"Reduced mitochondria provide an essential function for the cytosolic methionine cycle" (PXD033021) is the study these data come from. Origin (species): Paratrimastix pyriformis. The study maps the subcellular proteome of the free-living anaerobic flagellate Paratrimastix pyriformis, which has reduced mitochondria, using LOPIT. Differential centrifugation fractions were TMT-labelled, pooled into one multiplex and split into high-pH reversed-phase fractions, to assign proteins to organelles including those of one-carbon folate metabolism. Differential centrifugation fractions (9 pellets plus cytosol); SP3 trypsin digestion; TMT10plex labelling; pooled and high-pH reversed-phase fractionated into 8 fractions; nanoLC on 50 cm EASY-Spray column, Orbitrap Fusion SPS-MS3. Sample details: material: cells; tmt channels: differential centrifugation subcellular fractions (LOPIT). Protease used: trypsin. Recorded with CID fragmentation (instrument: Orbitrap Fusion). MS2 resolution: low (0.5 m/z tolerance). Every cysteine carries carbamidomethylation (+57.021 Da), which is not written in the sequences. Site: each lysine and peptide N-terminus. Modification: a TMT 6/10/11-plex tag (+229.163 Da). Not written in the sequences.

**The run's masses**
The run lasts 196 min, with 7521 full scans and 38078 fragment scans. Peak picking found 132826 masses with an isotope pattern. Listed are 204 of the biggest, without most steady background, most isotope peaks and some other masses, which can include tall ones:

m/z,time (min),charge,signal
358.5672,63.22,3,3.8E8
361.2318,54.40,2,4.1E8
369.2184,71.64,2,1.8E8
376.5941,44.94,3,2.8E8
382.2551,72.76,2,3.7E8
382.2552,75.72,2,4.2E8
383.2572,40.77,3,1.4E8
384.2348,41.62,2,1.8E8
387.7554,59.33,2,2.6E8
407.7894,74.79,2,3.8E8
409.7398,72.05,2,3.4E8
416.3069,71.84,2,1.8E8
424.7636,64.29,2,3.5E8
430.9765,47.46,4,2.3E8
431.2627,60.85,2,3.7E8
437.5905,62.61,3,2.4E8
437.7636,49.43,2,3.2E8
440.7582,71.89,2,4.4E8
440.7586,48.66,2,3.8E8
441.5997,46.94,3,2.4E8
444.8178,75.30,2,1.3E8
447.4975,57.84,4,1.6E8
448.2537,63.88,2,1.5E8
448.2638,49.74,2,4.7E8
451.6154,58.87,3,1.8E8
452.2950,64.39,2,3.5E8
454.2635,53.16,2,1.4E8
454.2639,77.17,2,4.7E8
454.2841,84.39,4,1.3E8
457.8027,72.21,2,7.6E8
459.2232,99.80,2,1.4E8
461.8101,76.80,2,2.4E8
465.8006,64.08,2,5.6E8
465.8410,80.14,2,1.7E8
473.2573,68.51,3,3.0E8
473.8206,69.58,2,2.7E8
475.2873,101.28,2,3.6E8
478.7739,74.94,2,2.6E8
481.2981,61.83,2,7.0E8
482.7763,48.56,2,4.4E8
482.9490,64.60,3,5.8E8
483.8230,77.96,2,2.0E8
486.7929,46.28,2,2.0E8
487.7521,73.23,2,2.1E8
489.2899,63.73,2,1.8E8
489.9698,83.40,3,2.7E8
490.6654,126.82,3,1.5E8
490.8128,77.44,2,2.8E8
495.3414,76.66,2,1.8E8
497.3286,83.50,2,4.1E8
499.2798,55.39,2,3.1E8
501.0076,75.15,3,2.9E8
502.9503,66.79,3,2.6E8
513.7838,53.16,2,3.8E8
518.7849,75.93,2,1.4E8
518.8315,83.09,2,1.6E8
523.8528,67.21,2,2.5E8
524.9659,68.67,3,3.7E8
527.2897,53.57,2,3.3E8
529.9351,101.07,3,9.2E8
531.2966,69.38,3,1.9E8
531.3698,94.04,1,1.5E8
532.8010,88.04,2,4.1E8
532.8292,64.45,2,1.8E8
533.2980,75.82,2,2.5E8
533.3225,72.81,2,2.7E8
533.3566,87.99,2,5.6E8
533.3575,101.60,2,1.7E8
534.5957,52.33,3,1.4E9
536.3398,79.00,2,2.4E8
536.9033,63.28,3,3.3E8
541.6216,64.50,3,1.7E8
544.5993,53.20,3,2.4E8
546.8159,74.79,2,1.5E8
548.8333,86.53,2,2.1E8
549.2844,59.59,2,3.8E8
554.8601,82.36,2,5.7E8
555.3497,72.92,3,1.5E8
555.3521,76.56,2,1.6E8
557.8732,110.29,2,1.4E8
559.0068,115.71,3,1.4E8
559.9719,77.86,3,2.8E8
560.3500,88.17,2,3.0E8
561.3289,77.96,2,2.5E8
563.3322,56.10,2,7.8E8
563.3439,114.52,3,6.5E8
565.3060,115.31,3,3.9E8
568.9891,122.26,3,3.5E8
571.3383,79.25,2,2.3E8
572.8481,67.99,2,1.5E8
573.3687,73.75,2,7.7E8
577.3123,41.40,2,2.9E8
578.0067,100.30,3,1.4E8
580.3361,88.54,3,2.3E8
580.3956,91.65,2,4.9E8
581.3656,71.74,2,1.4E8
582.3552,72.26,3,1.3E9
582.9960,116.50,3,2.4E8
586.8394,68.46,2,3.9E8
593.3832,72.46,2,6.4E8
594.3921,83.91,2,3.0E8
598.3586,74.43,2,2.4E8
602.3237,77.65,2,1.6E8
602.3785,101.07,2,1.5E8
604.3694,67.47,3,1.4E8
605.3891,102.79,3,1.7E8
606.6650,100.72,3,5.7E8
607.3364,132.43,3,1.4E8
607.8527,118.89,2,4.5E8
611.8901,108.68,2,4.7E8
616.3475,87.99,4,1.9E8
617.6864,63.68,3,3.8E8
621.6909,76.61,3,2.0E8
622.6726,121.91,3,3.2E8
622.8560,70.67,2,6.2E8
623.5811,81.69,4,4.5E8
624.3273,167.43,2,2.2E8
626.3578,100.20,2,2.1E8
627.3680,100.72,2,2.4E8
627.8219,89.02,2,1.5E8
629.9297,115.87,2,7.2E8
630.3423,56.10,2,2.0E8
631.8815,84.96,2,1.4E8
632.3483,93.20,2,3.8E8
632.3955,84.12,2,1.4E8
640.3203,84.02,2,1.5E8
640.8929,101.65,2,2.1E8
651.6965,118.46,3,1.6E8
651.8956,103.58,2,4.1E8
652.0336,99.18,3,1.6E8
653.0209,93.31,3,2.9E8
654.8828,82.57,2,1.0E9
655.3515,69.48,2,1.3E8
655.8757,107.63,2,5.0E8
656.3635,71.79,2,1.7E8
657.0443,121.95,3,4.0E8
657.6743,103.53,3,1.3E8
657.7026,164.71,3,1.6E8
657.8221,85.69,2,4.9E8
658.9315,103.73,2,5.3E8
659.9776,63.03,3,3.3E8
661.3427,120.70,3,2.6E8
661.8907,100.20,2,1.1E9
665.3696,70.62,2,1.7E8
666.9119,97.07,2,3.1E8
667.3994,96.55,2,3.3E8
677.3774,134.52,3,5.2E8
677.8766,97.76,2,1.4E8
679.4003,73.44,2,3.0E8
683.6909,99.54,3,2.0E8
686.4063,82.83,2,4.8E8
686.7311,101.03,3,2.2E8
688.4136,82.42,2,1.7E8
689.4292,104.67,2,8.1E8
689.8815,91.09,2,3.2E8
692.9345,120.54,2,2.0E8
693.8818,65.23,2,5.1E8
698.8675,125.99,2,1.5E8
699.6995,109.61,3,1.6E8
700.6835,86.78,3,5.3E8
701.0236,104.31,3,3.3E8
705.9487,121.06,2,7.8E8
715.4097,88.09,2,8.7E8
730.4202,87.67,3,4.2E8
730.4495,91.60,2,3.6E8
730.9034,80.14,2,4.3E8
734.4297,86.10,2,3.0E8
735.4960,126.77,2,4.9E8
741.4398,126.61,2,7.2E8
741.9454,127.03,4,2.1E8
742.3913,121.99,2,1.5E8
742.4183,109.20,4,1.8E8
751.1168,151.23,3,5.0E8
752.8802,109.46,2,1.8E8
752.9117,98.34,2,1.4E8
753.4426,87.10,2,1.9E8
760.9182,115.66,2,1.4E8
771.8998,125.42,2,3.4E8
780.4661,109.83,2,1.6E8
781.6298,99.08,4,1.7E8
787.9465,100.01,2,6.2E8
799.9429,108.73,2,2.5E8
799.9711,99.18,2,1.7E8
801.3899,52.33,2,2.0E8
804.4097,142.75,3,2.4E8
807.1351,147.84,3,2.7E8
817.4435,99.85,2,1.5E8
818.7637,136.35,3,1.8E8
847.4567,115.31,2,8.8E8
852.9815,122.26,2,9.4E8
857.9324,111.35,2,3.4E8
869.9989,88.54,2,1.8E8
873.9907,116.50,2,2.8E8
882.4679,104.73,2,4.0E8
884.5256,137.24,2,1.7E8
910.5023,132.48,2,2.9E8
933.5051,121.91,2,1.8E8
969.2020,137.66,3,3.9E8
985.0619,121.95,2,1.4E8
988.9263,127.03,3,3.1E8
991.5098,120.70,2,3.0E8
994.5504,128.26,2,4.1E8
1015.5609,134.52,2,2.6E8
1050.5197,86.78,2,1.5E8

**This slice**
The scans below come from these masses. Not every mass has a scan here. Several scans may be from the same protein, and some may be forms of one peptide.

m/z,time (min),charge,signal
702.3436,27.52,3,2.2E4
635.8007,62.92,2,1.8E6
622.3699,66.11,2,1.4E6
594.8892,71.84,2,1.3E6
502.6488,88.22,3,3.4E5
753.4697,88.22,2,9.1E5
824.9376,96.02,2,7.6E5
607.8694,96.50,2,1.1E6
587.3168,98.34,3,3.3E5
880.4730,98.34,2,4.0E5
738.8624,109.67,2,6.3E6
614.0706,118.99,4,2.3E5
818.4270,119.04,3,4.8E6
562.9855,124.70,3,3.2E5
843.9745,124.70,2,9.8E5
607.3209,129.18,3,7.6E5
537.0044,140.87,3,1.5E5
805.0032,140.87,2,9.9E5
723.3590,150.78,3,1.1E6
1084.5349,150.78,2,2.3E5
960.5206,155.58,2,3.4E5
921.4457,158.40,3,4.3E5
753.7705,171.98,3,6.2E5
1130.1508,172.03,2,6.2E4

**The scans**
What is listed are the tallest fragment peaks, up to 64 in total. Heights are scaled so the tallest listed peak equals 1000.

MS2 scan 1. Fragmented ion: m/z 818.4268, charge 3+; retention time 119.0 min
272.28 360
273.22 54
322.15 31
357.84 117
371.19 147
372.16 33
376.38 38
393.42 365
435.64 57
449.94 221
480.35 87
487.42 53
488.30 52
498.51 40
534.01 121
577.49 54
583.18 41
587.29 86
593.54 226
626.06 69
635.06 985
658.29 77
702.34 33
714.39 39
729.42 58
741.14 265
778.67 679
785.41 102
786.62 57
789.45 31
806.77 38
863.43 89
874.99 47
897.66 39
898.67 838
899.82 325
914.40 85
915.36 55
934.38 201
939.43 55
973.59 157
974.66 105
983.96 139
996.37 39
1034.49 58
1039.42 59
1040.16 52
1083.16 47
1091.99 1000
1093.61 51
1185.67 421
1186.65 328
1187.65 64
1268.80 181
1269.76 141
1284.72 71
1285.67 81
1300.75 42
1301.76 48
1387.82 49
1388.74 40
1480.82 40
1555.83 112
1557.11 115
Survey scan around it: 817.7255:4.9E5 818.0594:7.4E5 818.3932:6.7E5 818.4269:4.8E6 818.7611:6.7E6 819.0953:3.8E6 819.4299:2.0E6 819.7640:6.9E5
Likeliest peptide: LHYAALPASDPDPFAAVTDPR
Assignment confidence: secure
Matched peaks: 272.28 = y2, 357.84 = b4^2+, 393.42 = b5^2+, 449.94 = b6^2+, 480.35 = b2, 487.42 = y9^2+, 498.51 = b7^2+, 534.01 = b8^2+, 577.49 = b9^2+, 587.29 = y5, 593.54 = y11^2+, 626.06 = b10-H2O^2+, 635.06 = b10^2+, 658.29 = y6, 714.39 = b4, 729.42 = y7, 741.14 = b12^2+, 778.67 = y15^2+, 785.41 = b5, 789.45 = b13^2+, 863.43 = b14^2+, 898.67 = b15^2+ or b6, 934.38 = b16^2+, 973.59 = y9, 974.66 = y9 M+1, 983.96 = b17^2+, 1091.99 = b19^2+, 1185.67 = y11, 1186.65 = y11 M+1, 1268.80 = b10, 1269.76 = b10 M+1, 1300.75 = y12, 1387.82 = y13, 1388.74 = y13 M+1, 1480.82 = b12, 1555.83 = y15

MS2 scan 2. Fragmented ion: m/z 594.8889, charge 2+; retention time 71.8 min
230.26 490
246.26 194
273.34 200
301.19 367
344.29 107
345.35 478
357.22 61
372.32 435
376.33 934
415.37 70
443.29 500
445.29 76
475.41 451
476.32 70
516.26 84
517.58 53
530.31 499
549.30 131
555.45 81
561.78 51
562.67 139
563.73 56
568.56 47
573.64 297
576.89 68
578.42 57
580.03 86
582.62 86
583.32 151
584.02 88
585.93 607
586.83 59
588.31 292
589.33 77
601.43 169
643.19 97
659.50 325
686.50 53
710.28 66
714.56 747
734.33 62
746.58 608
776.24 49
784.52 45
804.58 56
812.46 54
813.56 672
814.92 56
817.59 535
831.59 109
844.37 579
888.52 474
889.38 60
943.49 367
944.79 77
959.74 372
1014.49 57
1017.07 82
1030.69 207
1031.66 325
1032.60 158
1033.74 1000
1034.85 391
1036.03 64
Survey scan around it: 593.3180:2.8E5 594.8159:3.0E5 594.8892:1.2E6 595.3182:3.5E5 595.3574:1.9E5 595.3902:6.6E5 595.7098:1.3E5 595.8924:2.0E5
Likeliest peptide: AAASALVK
Assignment confidence: secure
Matched peaks: 273.34 = a1, 301.19 = b1, 344.29 = a2, 372.32 = b2, 376.33 = y1, 415.37 = a3, 443.29 = b3, 475.41 = y2, 476.32 = y2 M+1, 530.31 = b4, 583.32 = b5-H2O, 585.93 = precursor-H2O^2+, 601.43 = b5, 659.50 = y4, 686.50 = a6, 714.56 = b6, 746.58 = y5, 813.56 = b7, 817.59 = y6, 888.52 = y7, 889.38 = y7 M+1

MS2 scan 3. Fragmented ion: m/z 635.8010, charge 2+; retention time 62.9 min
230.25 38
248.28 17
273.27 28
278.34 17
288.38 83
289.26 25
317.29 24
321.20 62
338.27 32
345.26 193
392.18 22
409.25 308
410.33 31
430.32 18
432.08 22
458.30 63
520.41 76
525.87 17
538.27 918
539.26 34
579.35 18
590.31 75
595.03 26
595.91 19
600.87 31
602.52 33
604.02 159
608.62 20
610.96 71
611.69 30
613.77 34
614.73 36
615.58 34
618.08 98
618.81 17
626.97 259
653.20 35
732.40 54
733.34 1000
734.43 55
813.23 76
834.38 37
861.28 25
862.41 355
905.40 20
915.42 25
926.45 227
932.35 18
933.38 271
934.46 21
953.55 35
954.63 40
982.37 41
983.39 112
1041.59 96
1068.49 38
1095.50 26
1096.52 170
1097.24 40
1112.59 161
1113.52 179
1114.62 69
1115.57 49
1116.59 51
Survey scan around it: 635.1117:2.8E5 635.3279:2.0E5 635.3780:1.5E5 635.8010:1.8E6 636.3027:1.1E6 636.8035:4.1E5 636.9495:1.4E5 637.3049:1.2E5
Likeliest peptide: DLCDEAYR
Assignment confidence: secure
Matched peaks: 317.29 = a1, 321.20 = y2-NH3, 338.27 = y2, 345.26 = b1, 392.18 = y3-NH3, 409.25 = y3, 410.33 = y3 M+1, 430.32 = a2, 458.30 = b2, 538.27 = y4, 539.26 = y4 M+1, 590.31 = a3, 626.97 = precursor-H2O^2+, 733.34 = b4, 734.43 = b4 M+1, 834.38 = a5, 862.41 = b5, 915.42 = b6-H2O, 926.45 = y7, 933.38 = b6, 934.46 = b6 M+1, 1068.49 = a7, 1096.52 = b7

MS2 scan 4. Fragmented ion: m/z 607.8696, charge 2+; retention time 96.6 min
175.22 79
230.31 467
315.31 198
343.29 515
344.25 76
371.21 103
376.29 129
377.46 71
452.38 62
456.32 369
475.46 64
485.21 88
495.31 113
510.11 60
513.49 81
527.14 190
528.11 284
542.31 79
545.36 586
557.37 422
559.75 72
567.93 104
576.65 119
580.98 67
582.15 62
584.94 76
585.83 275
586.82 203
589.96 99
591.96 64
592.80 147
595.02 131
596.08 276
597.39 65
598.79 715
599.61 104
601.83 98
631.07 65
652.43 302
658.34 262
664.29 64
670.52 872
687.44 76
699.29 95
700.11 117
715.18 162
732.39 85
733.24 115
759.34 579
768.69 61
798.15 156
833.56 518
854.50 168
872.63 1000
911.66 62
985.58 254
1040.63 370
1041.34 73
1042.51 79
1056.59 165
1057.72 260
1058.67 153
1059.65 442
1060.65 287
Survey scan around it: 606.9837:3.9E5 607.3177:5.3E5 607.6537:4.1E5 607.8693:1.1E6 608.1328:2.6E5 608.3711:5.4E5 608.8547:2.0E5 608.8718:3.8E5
Likeliest peptide: LLTLPSGER
Assignment confidence: secure
Matched peaks: 175.22 = y1, 315.31 = a1, 343.29 = b1, 371.21 = y7-H2O^2+, 456.32 = b2, 545.36 = y5, 557.37 = b3, 598.79 = precursor-H2O^2+, 652.43 = b4-H2O, 658.34 = y6, 670.52 = b4, 759.34 = y7, 854.50 = b6 or y8-H2O, 872.63 = y8, 911.66 = b7, 1040.63 = b8

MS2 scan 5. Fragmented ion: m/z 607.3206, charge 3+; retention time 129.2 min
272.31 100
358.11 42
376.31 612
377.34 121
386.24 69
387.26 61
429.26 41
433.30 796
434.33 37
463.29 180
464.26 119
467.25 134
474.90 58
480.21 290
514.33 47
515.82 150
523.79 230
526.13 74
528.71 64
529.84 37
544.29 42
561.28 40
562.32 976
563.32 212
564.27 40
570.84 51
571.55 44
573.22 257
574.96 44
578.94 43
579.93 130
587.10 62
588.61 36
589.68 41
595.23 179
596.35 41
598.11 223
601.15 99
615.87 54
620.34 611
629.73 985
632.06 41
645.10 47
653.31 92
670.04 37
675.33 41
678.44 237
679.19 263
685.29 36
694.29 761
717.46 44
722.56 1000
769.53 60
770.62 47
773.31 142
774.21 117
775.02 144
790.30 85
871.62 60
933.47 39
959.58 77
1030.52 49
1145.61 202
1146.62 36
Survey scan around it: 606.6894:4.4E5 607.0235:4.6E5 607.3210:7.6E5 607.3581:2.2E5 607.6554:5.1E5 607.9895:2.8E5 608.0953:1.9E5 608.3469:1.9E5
Likeliest peptide: EADDLWADIEGK
Assignment confidence: secure
Matched peaks: 376.31 = y1, 377.34 = y1 M+1, 433.30 = y2, 434.33 = y2 M+1, 480.21 = b6^2+, 544.29 = y3-H2O, 562.32 = y3, 563.32 = y3 M+1, 573.22 = b8^2+, 629.73 = b9^2+, 675.33 = y4, 685.29 = b10-H2O^2+, 694.29 = b10^2+, 722.56 = y11-H2O^2+ or b11^2+, 773.31 = b5, 959.58 = b6, 1030.52 = b7, 1145.61 = b8, 1146.62 = b8 M+1

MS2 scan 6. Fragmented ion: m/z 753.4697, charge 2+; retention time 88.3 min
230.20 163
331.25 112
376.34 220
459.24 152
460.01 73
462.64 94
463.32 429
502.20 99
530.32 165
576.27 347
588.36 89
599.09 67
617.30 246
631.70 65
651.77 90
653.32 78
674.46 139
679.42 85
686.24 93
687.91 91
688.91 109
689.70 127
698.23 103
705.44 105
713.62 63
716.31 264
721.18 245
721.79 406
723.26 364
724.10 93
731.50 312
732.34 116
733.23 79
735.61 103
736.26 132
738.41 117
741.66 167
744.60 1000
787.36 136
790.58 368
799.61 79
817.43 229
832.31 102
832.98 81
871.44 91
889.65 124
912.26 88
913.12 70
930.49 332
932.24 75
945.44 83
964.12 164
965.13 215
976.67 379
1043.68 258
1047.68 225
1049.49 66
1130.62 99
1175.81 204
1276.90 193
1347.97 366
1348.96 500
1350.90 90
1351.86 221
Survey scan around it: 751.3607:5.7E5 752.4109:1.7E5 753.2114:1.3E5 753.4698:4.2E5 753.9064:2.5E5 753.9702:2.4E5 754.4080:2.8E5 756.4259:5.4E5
Likeliest peptide: TQASVTLISK
Assignment confidence: secure
Matched peaks: 331.25 = b1, 376.34 = y1, 459.24 = b2, 463.32 = y2, 502.20 = a3, 530.32 = b3, 576.27 = y3, 588.36 = y9^2+, 617.30 = b4, 716.31 = b5, 744.60 = precursor-H2O^2+, 790.58 = y5, 799.61 = b6-H2O, 817.43 = b6, 889.65 = y6, 930.49 = b7, 976.67 = y7, 1043.68 = b8, 1047.68 = y8, 1130.62 = b9, 1175.81 = y9

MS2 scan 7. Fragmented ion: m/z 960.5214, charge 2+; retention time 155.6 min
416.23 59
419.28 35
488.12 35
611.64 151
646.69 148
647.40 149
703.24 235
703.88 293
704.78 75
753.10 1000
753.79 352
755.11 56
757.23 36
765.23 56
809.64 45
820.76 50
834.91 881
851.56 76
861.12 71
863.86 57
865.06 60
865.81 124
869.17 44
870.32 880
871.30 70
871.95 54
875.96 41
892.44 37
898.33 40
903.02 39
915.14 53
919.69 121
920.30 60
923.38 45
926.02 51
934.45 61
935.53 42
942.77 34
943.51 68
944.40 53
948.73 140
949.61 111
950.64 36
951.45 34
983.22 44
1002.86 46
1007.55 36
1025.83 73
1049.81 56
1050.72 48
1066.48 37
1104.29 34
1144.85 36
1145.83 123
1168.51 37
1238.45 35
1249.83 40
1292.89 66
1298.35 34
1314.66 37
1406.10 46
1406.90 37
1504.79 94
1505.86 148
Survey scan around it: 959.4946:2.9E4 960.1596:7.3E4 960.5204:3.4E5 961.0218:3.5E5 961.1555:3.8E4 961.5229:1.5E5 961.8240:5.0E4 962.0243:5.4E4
Likeliest peptide: not identified

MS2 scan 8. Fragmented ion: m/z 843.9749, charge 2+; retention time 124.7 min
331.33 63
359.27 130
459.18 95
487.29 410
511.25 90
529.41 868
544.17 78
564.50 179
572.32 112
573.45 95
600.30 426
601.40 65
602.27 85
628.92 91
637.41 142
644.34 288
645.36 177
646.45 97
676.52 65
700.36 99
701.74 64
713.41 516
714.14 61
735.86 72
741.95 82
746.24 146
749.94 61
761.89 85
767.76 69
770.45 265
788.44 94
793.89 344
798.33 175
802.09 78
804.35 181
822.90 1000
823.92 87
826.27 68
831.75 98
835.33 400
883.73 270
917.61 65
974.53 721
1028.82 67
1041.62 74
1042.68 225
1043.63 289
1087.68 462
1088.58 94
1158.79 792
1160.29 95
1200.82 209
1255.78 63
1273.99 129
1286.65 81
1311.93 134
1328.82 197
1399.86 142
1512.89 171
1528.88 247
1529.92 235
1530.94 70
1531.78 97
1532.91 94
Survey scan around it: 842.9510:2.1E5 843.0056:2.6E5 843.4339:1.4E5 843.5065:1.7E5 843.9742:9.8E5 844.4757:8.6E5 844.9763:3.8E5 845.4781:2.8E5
Likeliest peptide: EQILGLCDQLLR
Assignment confidence: secure
Matched peaks: 331.33 = a1, 359.27 = b1, 459.18 = a2 or y7^2+, 487.29 = b2, 511.25 = y4-H2O, 529.41 = y4, 544.17 = y9^2+, 572.32 = a3, 600.30 = b3, 601.40 = b3 M+1, 644.34 = y5, 713.41 = b4, 770.45 = b5, 804.35 = y6, 835.33 = precursor-H2O^2+, 883.73 = b6, 917.61 = y7, 974.53 = y8, 1043.63 = b7, 1087.68 = y9, 1088.58 = y9 M+1, 1158.79 = b8, 1200.82 = y10, 1286.65 = b9, 1328.82 = y11, 1399.86 = b10, 1512.89 = b11

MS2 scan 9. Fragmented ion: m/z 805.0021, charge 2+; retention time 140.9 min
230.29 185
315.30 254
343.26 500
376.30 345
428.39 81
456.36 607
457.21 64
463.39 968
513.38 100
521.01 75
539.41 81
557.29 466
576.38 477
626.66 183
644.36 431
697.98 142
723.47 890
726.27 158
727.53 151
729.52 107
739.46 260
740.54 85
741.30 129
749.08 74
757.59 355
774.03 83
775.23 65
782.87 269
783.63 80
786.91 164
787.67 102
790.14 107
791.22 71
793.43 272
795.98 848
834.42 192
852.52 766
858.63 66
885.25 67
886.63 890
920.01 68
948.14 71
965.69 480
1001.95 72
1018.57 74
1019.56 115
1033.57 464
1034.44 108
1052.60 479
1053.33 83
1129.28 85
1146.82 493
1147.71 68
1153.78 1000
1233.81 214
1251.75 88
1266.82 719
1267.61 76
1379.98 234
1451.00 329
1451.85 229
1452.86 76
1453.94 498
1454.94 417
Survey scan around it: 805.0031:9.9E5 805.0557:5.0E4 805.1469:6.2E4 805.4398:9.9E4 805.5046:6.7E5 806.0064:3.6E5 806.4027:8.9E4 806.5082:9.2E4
Likeliest peptide: LLTSIEFISK
Assignment confidence: secure
Matched peaks: 315.30 = a1, 343.26 = b1, 376.30 = y1, 428.39 = a2, 456.36 = b2, 457.21 = b2 M+1, 463.39 = y2, 539.41 = b3-H2O, 557.29 = b3, 576.38 = y3, 644.36 = b4, 723.47 = y4, 729.52 = a5, 739.46 = b5-H2O, 740.54 = b5-H2O M+1, 757.59 = b5, 795.98 = precursor-H2O^2+, 834.42 = y5-H2O, 852.52 = y5, 858.63 = a6, 886.63 = b6, 965.69 = y6, 1033.57 = b7, 1034.44 = b7 M+1, 1052.60 = y7, 1146.82 = b8, 1147.71 = b8 M+1, 1153.78 = y8, 1233.81 = b9, 1266.82 = y9

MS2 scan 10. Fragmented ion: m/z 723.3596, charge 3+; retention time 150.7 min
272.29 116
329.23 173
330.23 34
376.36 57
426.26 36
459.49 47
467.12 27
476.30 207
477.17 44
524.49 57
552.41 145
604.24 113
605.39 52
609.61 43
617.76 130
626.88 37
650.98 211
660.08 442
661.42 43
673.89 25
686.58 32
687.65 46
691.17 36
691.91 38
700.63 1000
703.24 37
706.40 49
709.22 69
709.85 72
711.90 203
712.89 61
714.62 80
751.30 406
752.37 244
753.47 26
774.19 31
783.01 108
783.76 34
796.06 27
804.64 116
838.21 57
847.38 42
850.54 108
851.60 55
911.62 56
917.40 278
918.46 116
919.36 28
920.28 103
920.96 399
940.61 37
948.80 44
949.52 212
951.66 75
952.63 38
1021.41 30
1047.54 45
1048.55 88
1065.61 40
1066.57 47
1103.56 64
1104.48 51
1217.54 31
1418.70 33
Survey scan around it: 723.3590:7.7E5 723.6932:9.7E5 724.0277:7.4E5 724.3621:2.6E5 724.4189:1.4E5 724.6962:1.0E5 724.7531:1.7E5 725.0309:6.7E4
Likeliest peptide: NSDEELWNTVFQFGPR
Assignment confidence: secure
Matched peaks: 272.29 = y2, 329.23 = y3, 376.36 = y6^2+, 476.30 = y4, 477.17 = y4 M+1, 552.41 = b7^2+, 604.24 = y5, 605.39 = y5 M+1, 609.61 = b8^2+, 617.76 = y10-H2O^2+ or y10-NH3^2+, 650.98 = b9-H2O^2+, 660.08 = b9^2+, 700.63 = b10-H2O^2+, 751.30 = y6, 752.37 = y6 M+1, 783.01 = b11^2+, 804.64 = b5, 850.54 = y7, 851.60 = y7 M+1, 911.62 = b13-H2O^2+, 917.40 = b6, 918.46 = b6 M+1, 920.28 = b13^2+, 951.66 = y8, 952.63 = y8 M+1, 1047.54 = y9-H2O, 1048.55 = y9-NH3, 1065.61 = y9, 1103.56 = b7, 1104.48 = b7 M+1, 1217.54 = b8

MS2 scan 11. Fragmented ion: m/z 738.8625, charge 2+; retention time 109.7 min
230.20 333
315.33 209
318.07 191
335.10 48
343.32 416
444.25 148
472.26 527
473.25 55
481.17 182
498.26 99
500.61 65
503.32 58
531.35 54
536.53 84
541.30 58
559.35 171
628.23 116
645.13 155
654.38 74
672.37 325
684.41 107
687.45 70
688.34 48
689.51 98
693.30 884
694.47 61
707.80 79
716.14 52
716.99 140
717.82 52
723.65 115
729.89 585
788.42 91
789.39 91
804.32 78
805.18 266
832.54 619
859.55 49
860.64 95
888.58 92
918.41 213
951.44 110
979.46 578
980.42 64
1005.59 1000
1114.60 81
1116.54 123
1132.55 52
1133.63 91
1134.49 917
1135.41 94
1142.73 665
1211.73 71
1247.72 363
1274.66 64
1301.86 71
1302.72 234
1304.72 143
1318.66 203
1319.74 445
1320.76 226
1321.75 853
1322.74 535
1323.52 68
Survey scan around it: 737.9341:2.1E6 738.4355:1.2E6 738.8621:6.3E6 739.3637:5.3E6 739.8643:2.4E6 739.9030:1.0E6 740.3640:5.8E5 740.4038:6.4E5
Likeliest peptide: LESLCFYCR
Assignment confidence: secure
Matched peaks: 315.33 = a1, 318.07 = y2-NH3, 335.10 = y2, 343.32 = b1, 444.25 = a2, 472.26 = b2, 473.25 = b2 M+1, 481.17 = y3-NH3, 498.26 = y3, 503.32 = y7^2+, 531.35 = a3, 541.30 = b3-H2O, 559.35 = b3, 628.23 = y4-NH3, 645.13 = y4, 654.38 = b4-H2O, 672.37 = b4, 729.89 = precursor-H2O^2+, 805.18 = y5, 832.54 = b5, 918.41 = y6, 979.46 = b6, 980.42 = b6 M+1, 1005.59 = y7, 1114.60 = a7, 1116.54 = y8-H2O, 1134.49 = y8, 1135.41 = y8 M+1, 1142.73 = b7, 1274.66 = a8, 1302.72 = b8

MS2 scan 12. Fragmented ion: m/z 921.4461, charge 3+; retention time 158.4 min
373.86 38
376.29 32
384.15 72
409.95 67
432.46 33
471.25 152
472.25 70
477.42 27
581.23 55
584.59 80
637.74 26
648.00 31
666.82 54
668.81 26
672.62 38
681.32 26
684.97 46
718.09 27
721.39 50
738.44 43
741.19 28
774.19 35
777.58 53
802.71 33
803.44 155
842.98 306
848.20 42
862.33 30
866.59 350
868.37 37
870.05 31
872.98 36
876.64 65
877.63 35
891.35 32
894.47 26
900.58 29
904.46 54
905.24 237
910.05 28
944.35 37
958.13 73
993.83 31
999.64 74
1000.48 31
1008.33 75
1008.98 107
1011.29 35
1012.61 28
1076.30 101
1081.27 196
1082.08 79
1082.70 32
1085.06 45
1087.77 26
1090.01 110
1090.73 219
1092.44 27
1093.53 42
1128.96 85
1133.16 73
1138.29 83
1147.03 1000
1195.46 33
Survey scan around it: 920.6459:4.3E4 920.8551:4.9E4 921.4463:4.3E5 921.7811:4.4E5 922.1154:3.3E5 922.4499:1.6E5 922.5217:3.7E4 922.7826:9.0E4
Likeliest peptide: none found

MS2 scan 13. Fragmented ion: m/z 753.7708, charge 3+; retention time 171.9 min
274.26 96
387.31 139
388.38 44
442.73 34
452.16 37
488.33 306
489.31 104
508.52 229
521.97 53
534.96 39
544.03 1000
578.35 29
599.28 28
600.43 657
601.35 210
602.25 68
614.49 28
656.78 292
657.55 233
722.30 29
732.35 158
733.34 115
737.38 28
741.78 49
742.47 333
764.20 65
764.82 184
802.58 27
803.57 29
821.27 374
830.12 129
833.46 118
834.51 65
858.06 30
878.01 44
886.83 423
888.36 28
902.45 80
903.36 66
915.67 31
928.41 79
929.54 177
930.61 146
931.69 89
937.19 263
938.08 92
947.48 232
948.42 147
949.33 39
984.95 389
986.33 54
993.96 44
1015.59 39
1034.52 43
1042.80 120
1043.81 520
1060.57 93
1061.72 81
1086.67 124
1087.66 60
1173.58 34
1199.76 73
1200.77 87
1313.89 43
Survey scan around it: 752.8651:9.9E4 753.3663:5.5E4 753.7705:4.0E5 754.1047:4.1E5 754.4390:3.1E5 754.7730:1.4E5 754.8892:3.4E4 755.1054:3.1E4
Likeliest peptide: LQQTSDIALINTMLTIVR
Assignment confidence: secure
Matched peaks: 274.26 = y2, 387.31 = y3, 388.38 = y3 M+1, 488.33 = y4, 489.31 = y4 M+1, 544.03 = b8^2+, 578.35 = y10-H2O^2+, 599.28 = b3, 600.43 = b9^2+, 601.35 = y5, 602.25 = y5 M+1, 656.78 = b10^2+, 732.35 = y6, 737.38 = y13^2+, 764.82 = b12^2+, 821.27 = b13-H2O^2+, 830.12 = b13^2+, 833.46 = y7, 834.51 = y7 M+1, 886.83 = b14^2+, 902.45 = b6, 929.54 = y8-H2O, 937.19 = b15^2+, 947.48 = y8, 948.42 = y8 M+1, 1015.59 = b7, 1060.57 = y9, 1086.67 = b8, 1087.66 = b8 M+1, 1173.58 = y10, 1199.76 = b9

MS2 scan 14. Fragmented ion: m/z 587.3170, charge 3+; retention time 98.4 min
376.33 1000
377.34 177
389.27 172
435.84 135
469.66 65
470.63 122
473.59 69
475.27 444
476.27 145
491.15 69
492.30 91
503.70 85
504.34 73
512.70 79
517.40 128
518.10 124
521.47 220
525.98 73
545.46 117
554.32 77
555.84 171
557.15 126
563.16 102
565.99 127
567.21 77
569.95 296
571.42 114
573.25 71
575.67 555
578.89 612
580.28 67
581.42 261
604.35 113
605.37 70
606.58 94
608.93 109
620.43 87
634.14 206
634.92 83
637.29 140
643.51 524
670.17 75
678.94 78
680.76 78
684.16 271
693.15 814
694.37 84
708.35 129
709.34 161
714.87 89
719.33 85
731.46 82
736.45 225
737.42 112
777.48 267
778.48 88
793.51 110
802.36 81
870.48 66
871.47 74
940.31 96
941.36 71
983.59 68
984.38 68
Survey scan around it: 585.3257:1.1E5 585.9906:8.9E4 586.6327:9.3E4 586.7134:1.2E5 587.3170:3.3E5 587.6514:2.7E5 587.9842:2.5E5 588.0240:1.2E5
Likeliest peptide: PYFVGM[+15.9949]TDEVK
Assignment confidence: probable
Matched peaks: 376.33 = y1, 377.34 = y1 M+1, 470.63 = b6^2+, 475.27 = y2, 476.27 = y2 M+1, 521.47 = b7^2+, 569.95 = b8-H2O^2+, 578.89 = b8^2+, 581.42 = precursor-H2O^3+, 604.35 = y3, 637.29 = b3, 643.51 = b9^2+, 693.15 = b10^2+, 719.33 = y4, 736.45 = b4, 737.42 = b4 M+1, 793.51 = b5

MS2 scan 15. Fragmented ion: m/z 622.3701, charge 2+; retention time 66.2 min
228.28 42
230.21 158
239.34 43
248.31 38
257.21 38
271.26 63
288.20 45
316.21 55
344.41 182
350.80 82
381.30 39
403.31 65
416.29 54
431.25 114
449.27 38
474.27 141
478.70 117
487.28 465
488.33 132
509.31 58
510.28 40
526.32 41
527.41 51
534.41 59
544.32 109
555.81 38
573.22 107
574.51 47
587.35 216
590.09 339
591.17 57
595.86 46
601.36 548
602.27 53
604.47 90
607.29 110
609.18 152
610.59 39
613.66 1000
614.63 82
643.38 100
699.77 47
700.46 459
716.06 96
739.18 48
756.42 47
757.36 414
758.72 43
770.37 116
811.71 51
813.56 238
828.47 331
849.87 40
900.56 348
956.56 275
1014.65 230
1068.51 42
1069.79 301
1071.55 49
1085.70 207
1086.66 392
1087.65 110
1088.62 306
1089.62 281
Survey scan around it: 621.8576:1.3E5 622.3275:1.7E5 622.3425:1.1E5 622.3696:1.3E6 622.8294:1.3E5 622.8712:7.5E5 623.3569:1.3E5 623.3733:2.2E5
Likeliest peptide: NSGLVQQLR
Assignment confidence: secure
Matched peaks: 271.26 = y2-NH3, 288.20 = y2, 316.21 = a1, 344.41 = b1, 403.31 = a2, 416.29 = y3, 431.25 = b2, 488.33 = b3, 526.32 = y4-H2O, 527.41 = y4-NH3, 544.32 = y4, 601.36 = b4, 602.27 = b4 M+1, 613.66 = precursor-H2O^2+, 643.38 = y5, 700.46 = b5, 756.42 = y6, 813.56 = y7, 828.47 = b6, 900.56 = y8, 956.56 = b7, 1069.79 = b8

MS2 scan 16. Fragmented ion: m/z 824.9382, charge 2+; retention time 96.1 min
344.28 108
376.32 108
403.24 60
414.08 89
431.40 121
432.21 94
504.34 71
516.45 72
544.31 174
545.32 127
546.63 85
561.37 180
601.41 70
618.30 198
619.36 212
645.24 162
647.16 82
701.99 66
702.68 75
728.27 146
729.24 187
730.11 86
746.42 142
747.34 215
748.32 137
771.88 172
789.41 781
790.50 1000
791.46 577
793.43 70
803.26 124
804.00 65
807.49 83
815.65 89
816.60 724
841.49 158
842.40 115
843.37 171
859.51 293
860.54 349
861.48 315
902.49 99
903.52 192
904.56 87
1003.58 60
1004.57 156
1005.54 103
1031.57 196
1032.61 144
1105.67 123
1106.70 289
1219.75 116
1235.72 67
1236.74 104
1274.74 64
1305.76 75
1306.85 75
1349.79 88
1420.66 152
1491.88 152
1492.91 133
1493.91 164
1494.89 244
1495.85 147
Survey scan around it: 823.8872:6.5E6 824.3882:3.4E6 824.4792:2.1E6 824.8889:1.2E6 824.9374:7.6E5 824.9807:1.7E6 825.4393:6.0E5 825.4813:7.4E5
Likeliest peptide: ALCQLSEPQFAR
Assignment confidence: favoured
Matched peaks: 414.08 = b2, 504.34 = y4-NH3, 601.41 = y5-NH3, 618.30 = y5, 747.34 = y6, 902.49 = b6, 1003.58 = a7, 1031.57 = b7, 1032.61 = b7 M+1, 1235.72 = y10

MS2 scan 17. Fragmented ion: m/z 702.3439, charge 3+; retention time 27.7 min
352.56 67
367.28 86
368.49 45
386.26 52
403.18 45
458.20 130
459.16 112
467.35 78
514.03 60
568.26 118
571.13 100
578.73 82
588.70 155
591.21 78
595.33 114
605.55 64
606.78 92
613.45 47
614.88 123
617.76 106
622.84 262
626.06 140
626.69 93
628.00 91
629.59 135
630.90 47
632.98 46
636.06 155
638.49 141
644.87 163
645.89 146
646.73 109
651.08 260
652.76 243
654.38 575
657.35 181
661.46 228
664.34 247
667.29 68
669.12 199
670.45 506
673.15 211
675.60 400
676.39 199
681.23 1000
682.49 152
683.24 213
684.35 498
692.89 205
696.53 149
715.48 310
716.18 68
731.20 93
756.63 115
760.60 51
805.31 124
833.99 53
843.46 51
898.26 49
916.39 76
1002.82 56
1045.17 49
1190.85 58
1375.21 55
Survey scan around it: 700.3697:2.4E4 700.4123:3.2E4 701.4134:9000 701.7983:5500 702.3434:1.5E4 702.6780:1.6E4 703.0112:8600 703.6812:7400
Likeliest peptide: HGLGHGQQQQEPEM[+15.9949]QR
Assignment confidence: probable
Matched peaks: 367.28 = b1, 403.18 = y6^2+, 467.35 = y7^2+, 595.33 = y9^2+, 651.08 = b10^2+, 696.53 = precursor-H2O^3+, 715.48 = b11^2+, 756.63 = y12^2+, 805.31 = y6

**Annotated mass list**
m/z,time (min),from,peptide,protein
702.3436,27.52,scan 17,HGLGHGQQQQEPEM[+15.9949]QR,SPFH domain/band 7 family protein (A0ABQ8UII3)
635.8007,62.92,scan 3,DLCDEAYR,Cation channel family protein (A0ABQ8UZM6)
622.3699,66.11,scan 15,NSGLVQQLR,Cilia- and flagella-associated protein 263 (A0ABQ8UE12)
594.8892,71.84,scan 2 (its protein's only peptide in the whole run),AAASALVK,Transcription initiation factor TFIID subunit 5 (A0ABQ8UMF0) (rests on one peptide)
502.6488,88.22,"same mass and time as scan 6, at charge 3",TQASVTLISK,SPFH domain/band 7 family protein (A0ABQ8UII3)
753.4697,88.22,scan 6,TQASVTLISK,SPFH domain/band 7 family protein (A0ABQ8UII3)
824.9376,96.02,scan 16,ALCQLSEPQFAR (uncertain),"Diatom spindle kinesin-1 (A0ABQ8UHT0), if the peptide is right"
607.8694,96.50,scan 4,LLTLPSGER,Cytoplasmic dynein 2 heavy chain 1 (A0ABQ8UDN6)
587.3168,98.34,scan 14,PYFVGM[+15.9949]TDEVK,-
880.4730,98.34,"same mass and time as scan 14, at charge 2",PYFVGM[+15.9949]TDEVK,-
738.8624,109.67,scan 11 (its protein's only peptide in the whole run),LESLCFYCR,protein-tyrosine-phosphatase (A0ABQ8UQ43) (rests on one peptide)
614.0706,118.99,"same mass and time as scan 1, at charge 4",LHYAALPASDPDPFAAVTDPR,Importin alpha re-exporter (A0ABQ8UGG4)
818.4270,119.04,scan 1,LHYAALPASDPDPFAAVTDPR,Importin alpha re-exporter (A0ABQ8UGG4)
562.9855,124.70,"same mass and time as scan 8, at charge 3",EQILGLCDQLLR,Cation channel family protein (A0ABQ8UZM6)
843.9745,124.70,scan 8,EQILGLCDQLLR,Cation channel family protein (A0ABQ8UZM6)
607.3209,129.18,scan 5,EADDLWADIEGK,Cilia- and flagella-associated protein 263 (A0ABQ8UE12)
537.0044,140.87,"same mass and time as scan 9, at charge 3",LLTSIEFISK,Importin alpha re-exporter (A0ABQ8UGG4)
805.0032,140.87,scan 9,LLTSIEFISK,Importin alpha re-exporter (A0ABQ8UGG4)
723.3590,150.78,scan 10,NSDEELWNTVFQFGPR,Cation channel family protein (A0ABQ8UZM6)
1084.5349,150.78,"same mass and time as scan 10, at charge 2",NSDEELWNTVFQFGPR,Cation channel family protein (A0ABQ8UZM6)
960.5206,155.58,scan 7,no label,-
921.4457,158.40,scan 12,no label,-
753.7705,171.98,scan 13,LQQTSDIALINTMLTIVR,Importin alpha re-exporter (A0ABQ8UGG4)
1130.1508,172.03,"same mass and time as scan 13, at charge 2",LQQTSDIALINTMLTIVR,Importin alpha re-exporter (A0ABQ8UGG4)

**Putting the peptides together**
- Scans 1, 9 and 13: 3 peptides of Importin alpha re-exporter (PAPYR_7911, A0ABQ8UGG4). These scans cover residues 106-115, 132-149 and 995-1015 of its 1063 residues.
- Scans 3, 8 and 10: 3 peptides of Cation channel family protein (PAPYR_841, A0ABQ8UZM6). These scans cover residues 840-847, 1379-1390 and 1712-1727 of its 2857 residues.
- Scans 5 and 15: 2 peptides of Cilia- and flagella-associated protein 263 (PAPYR_10045, A0ABQ8UE12). These scans cover residues 73-84 and 159-167 of its 347 residues.
- Scans 6 and 17: 2 peptides of SPFH domain/band 7 family protein (PAPYR_5091, A0ABQ8UII3). These scans cover residues 11-26 and 659-668 of its 729 residues.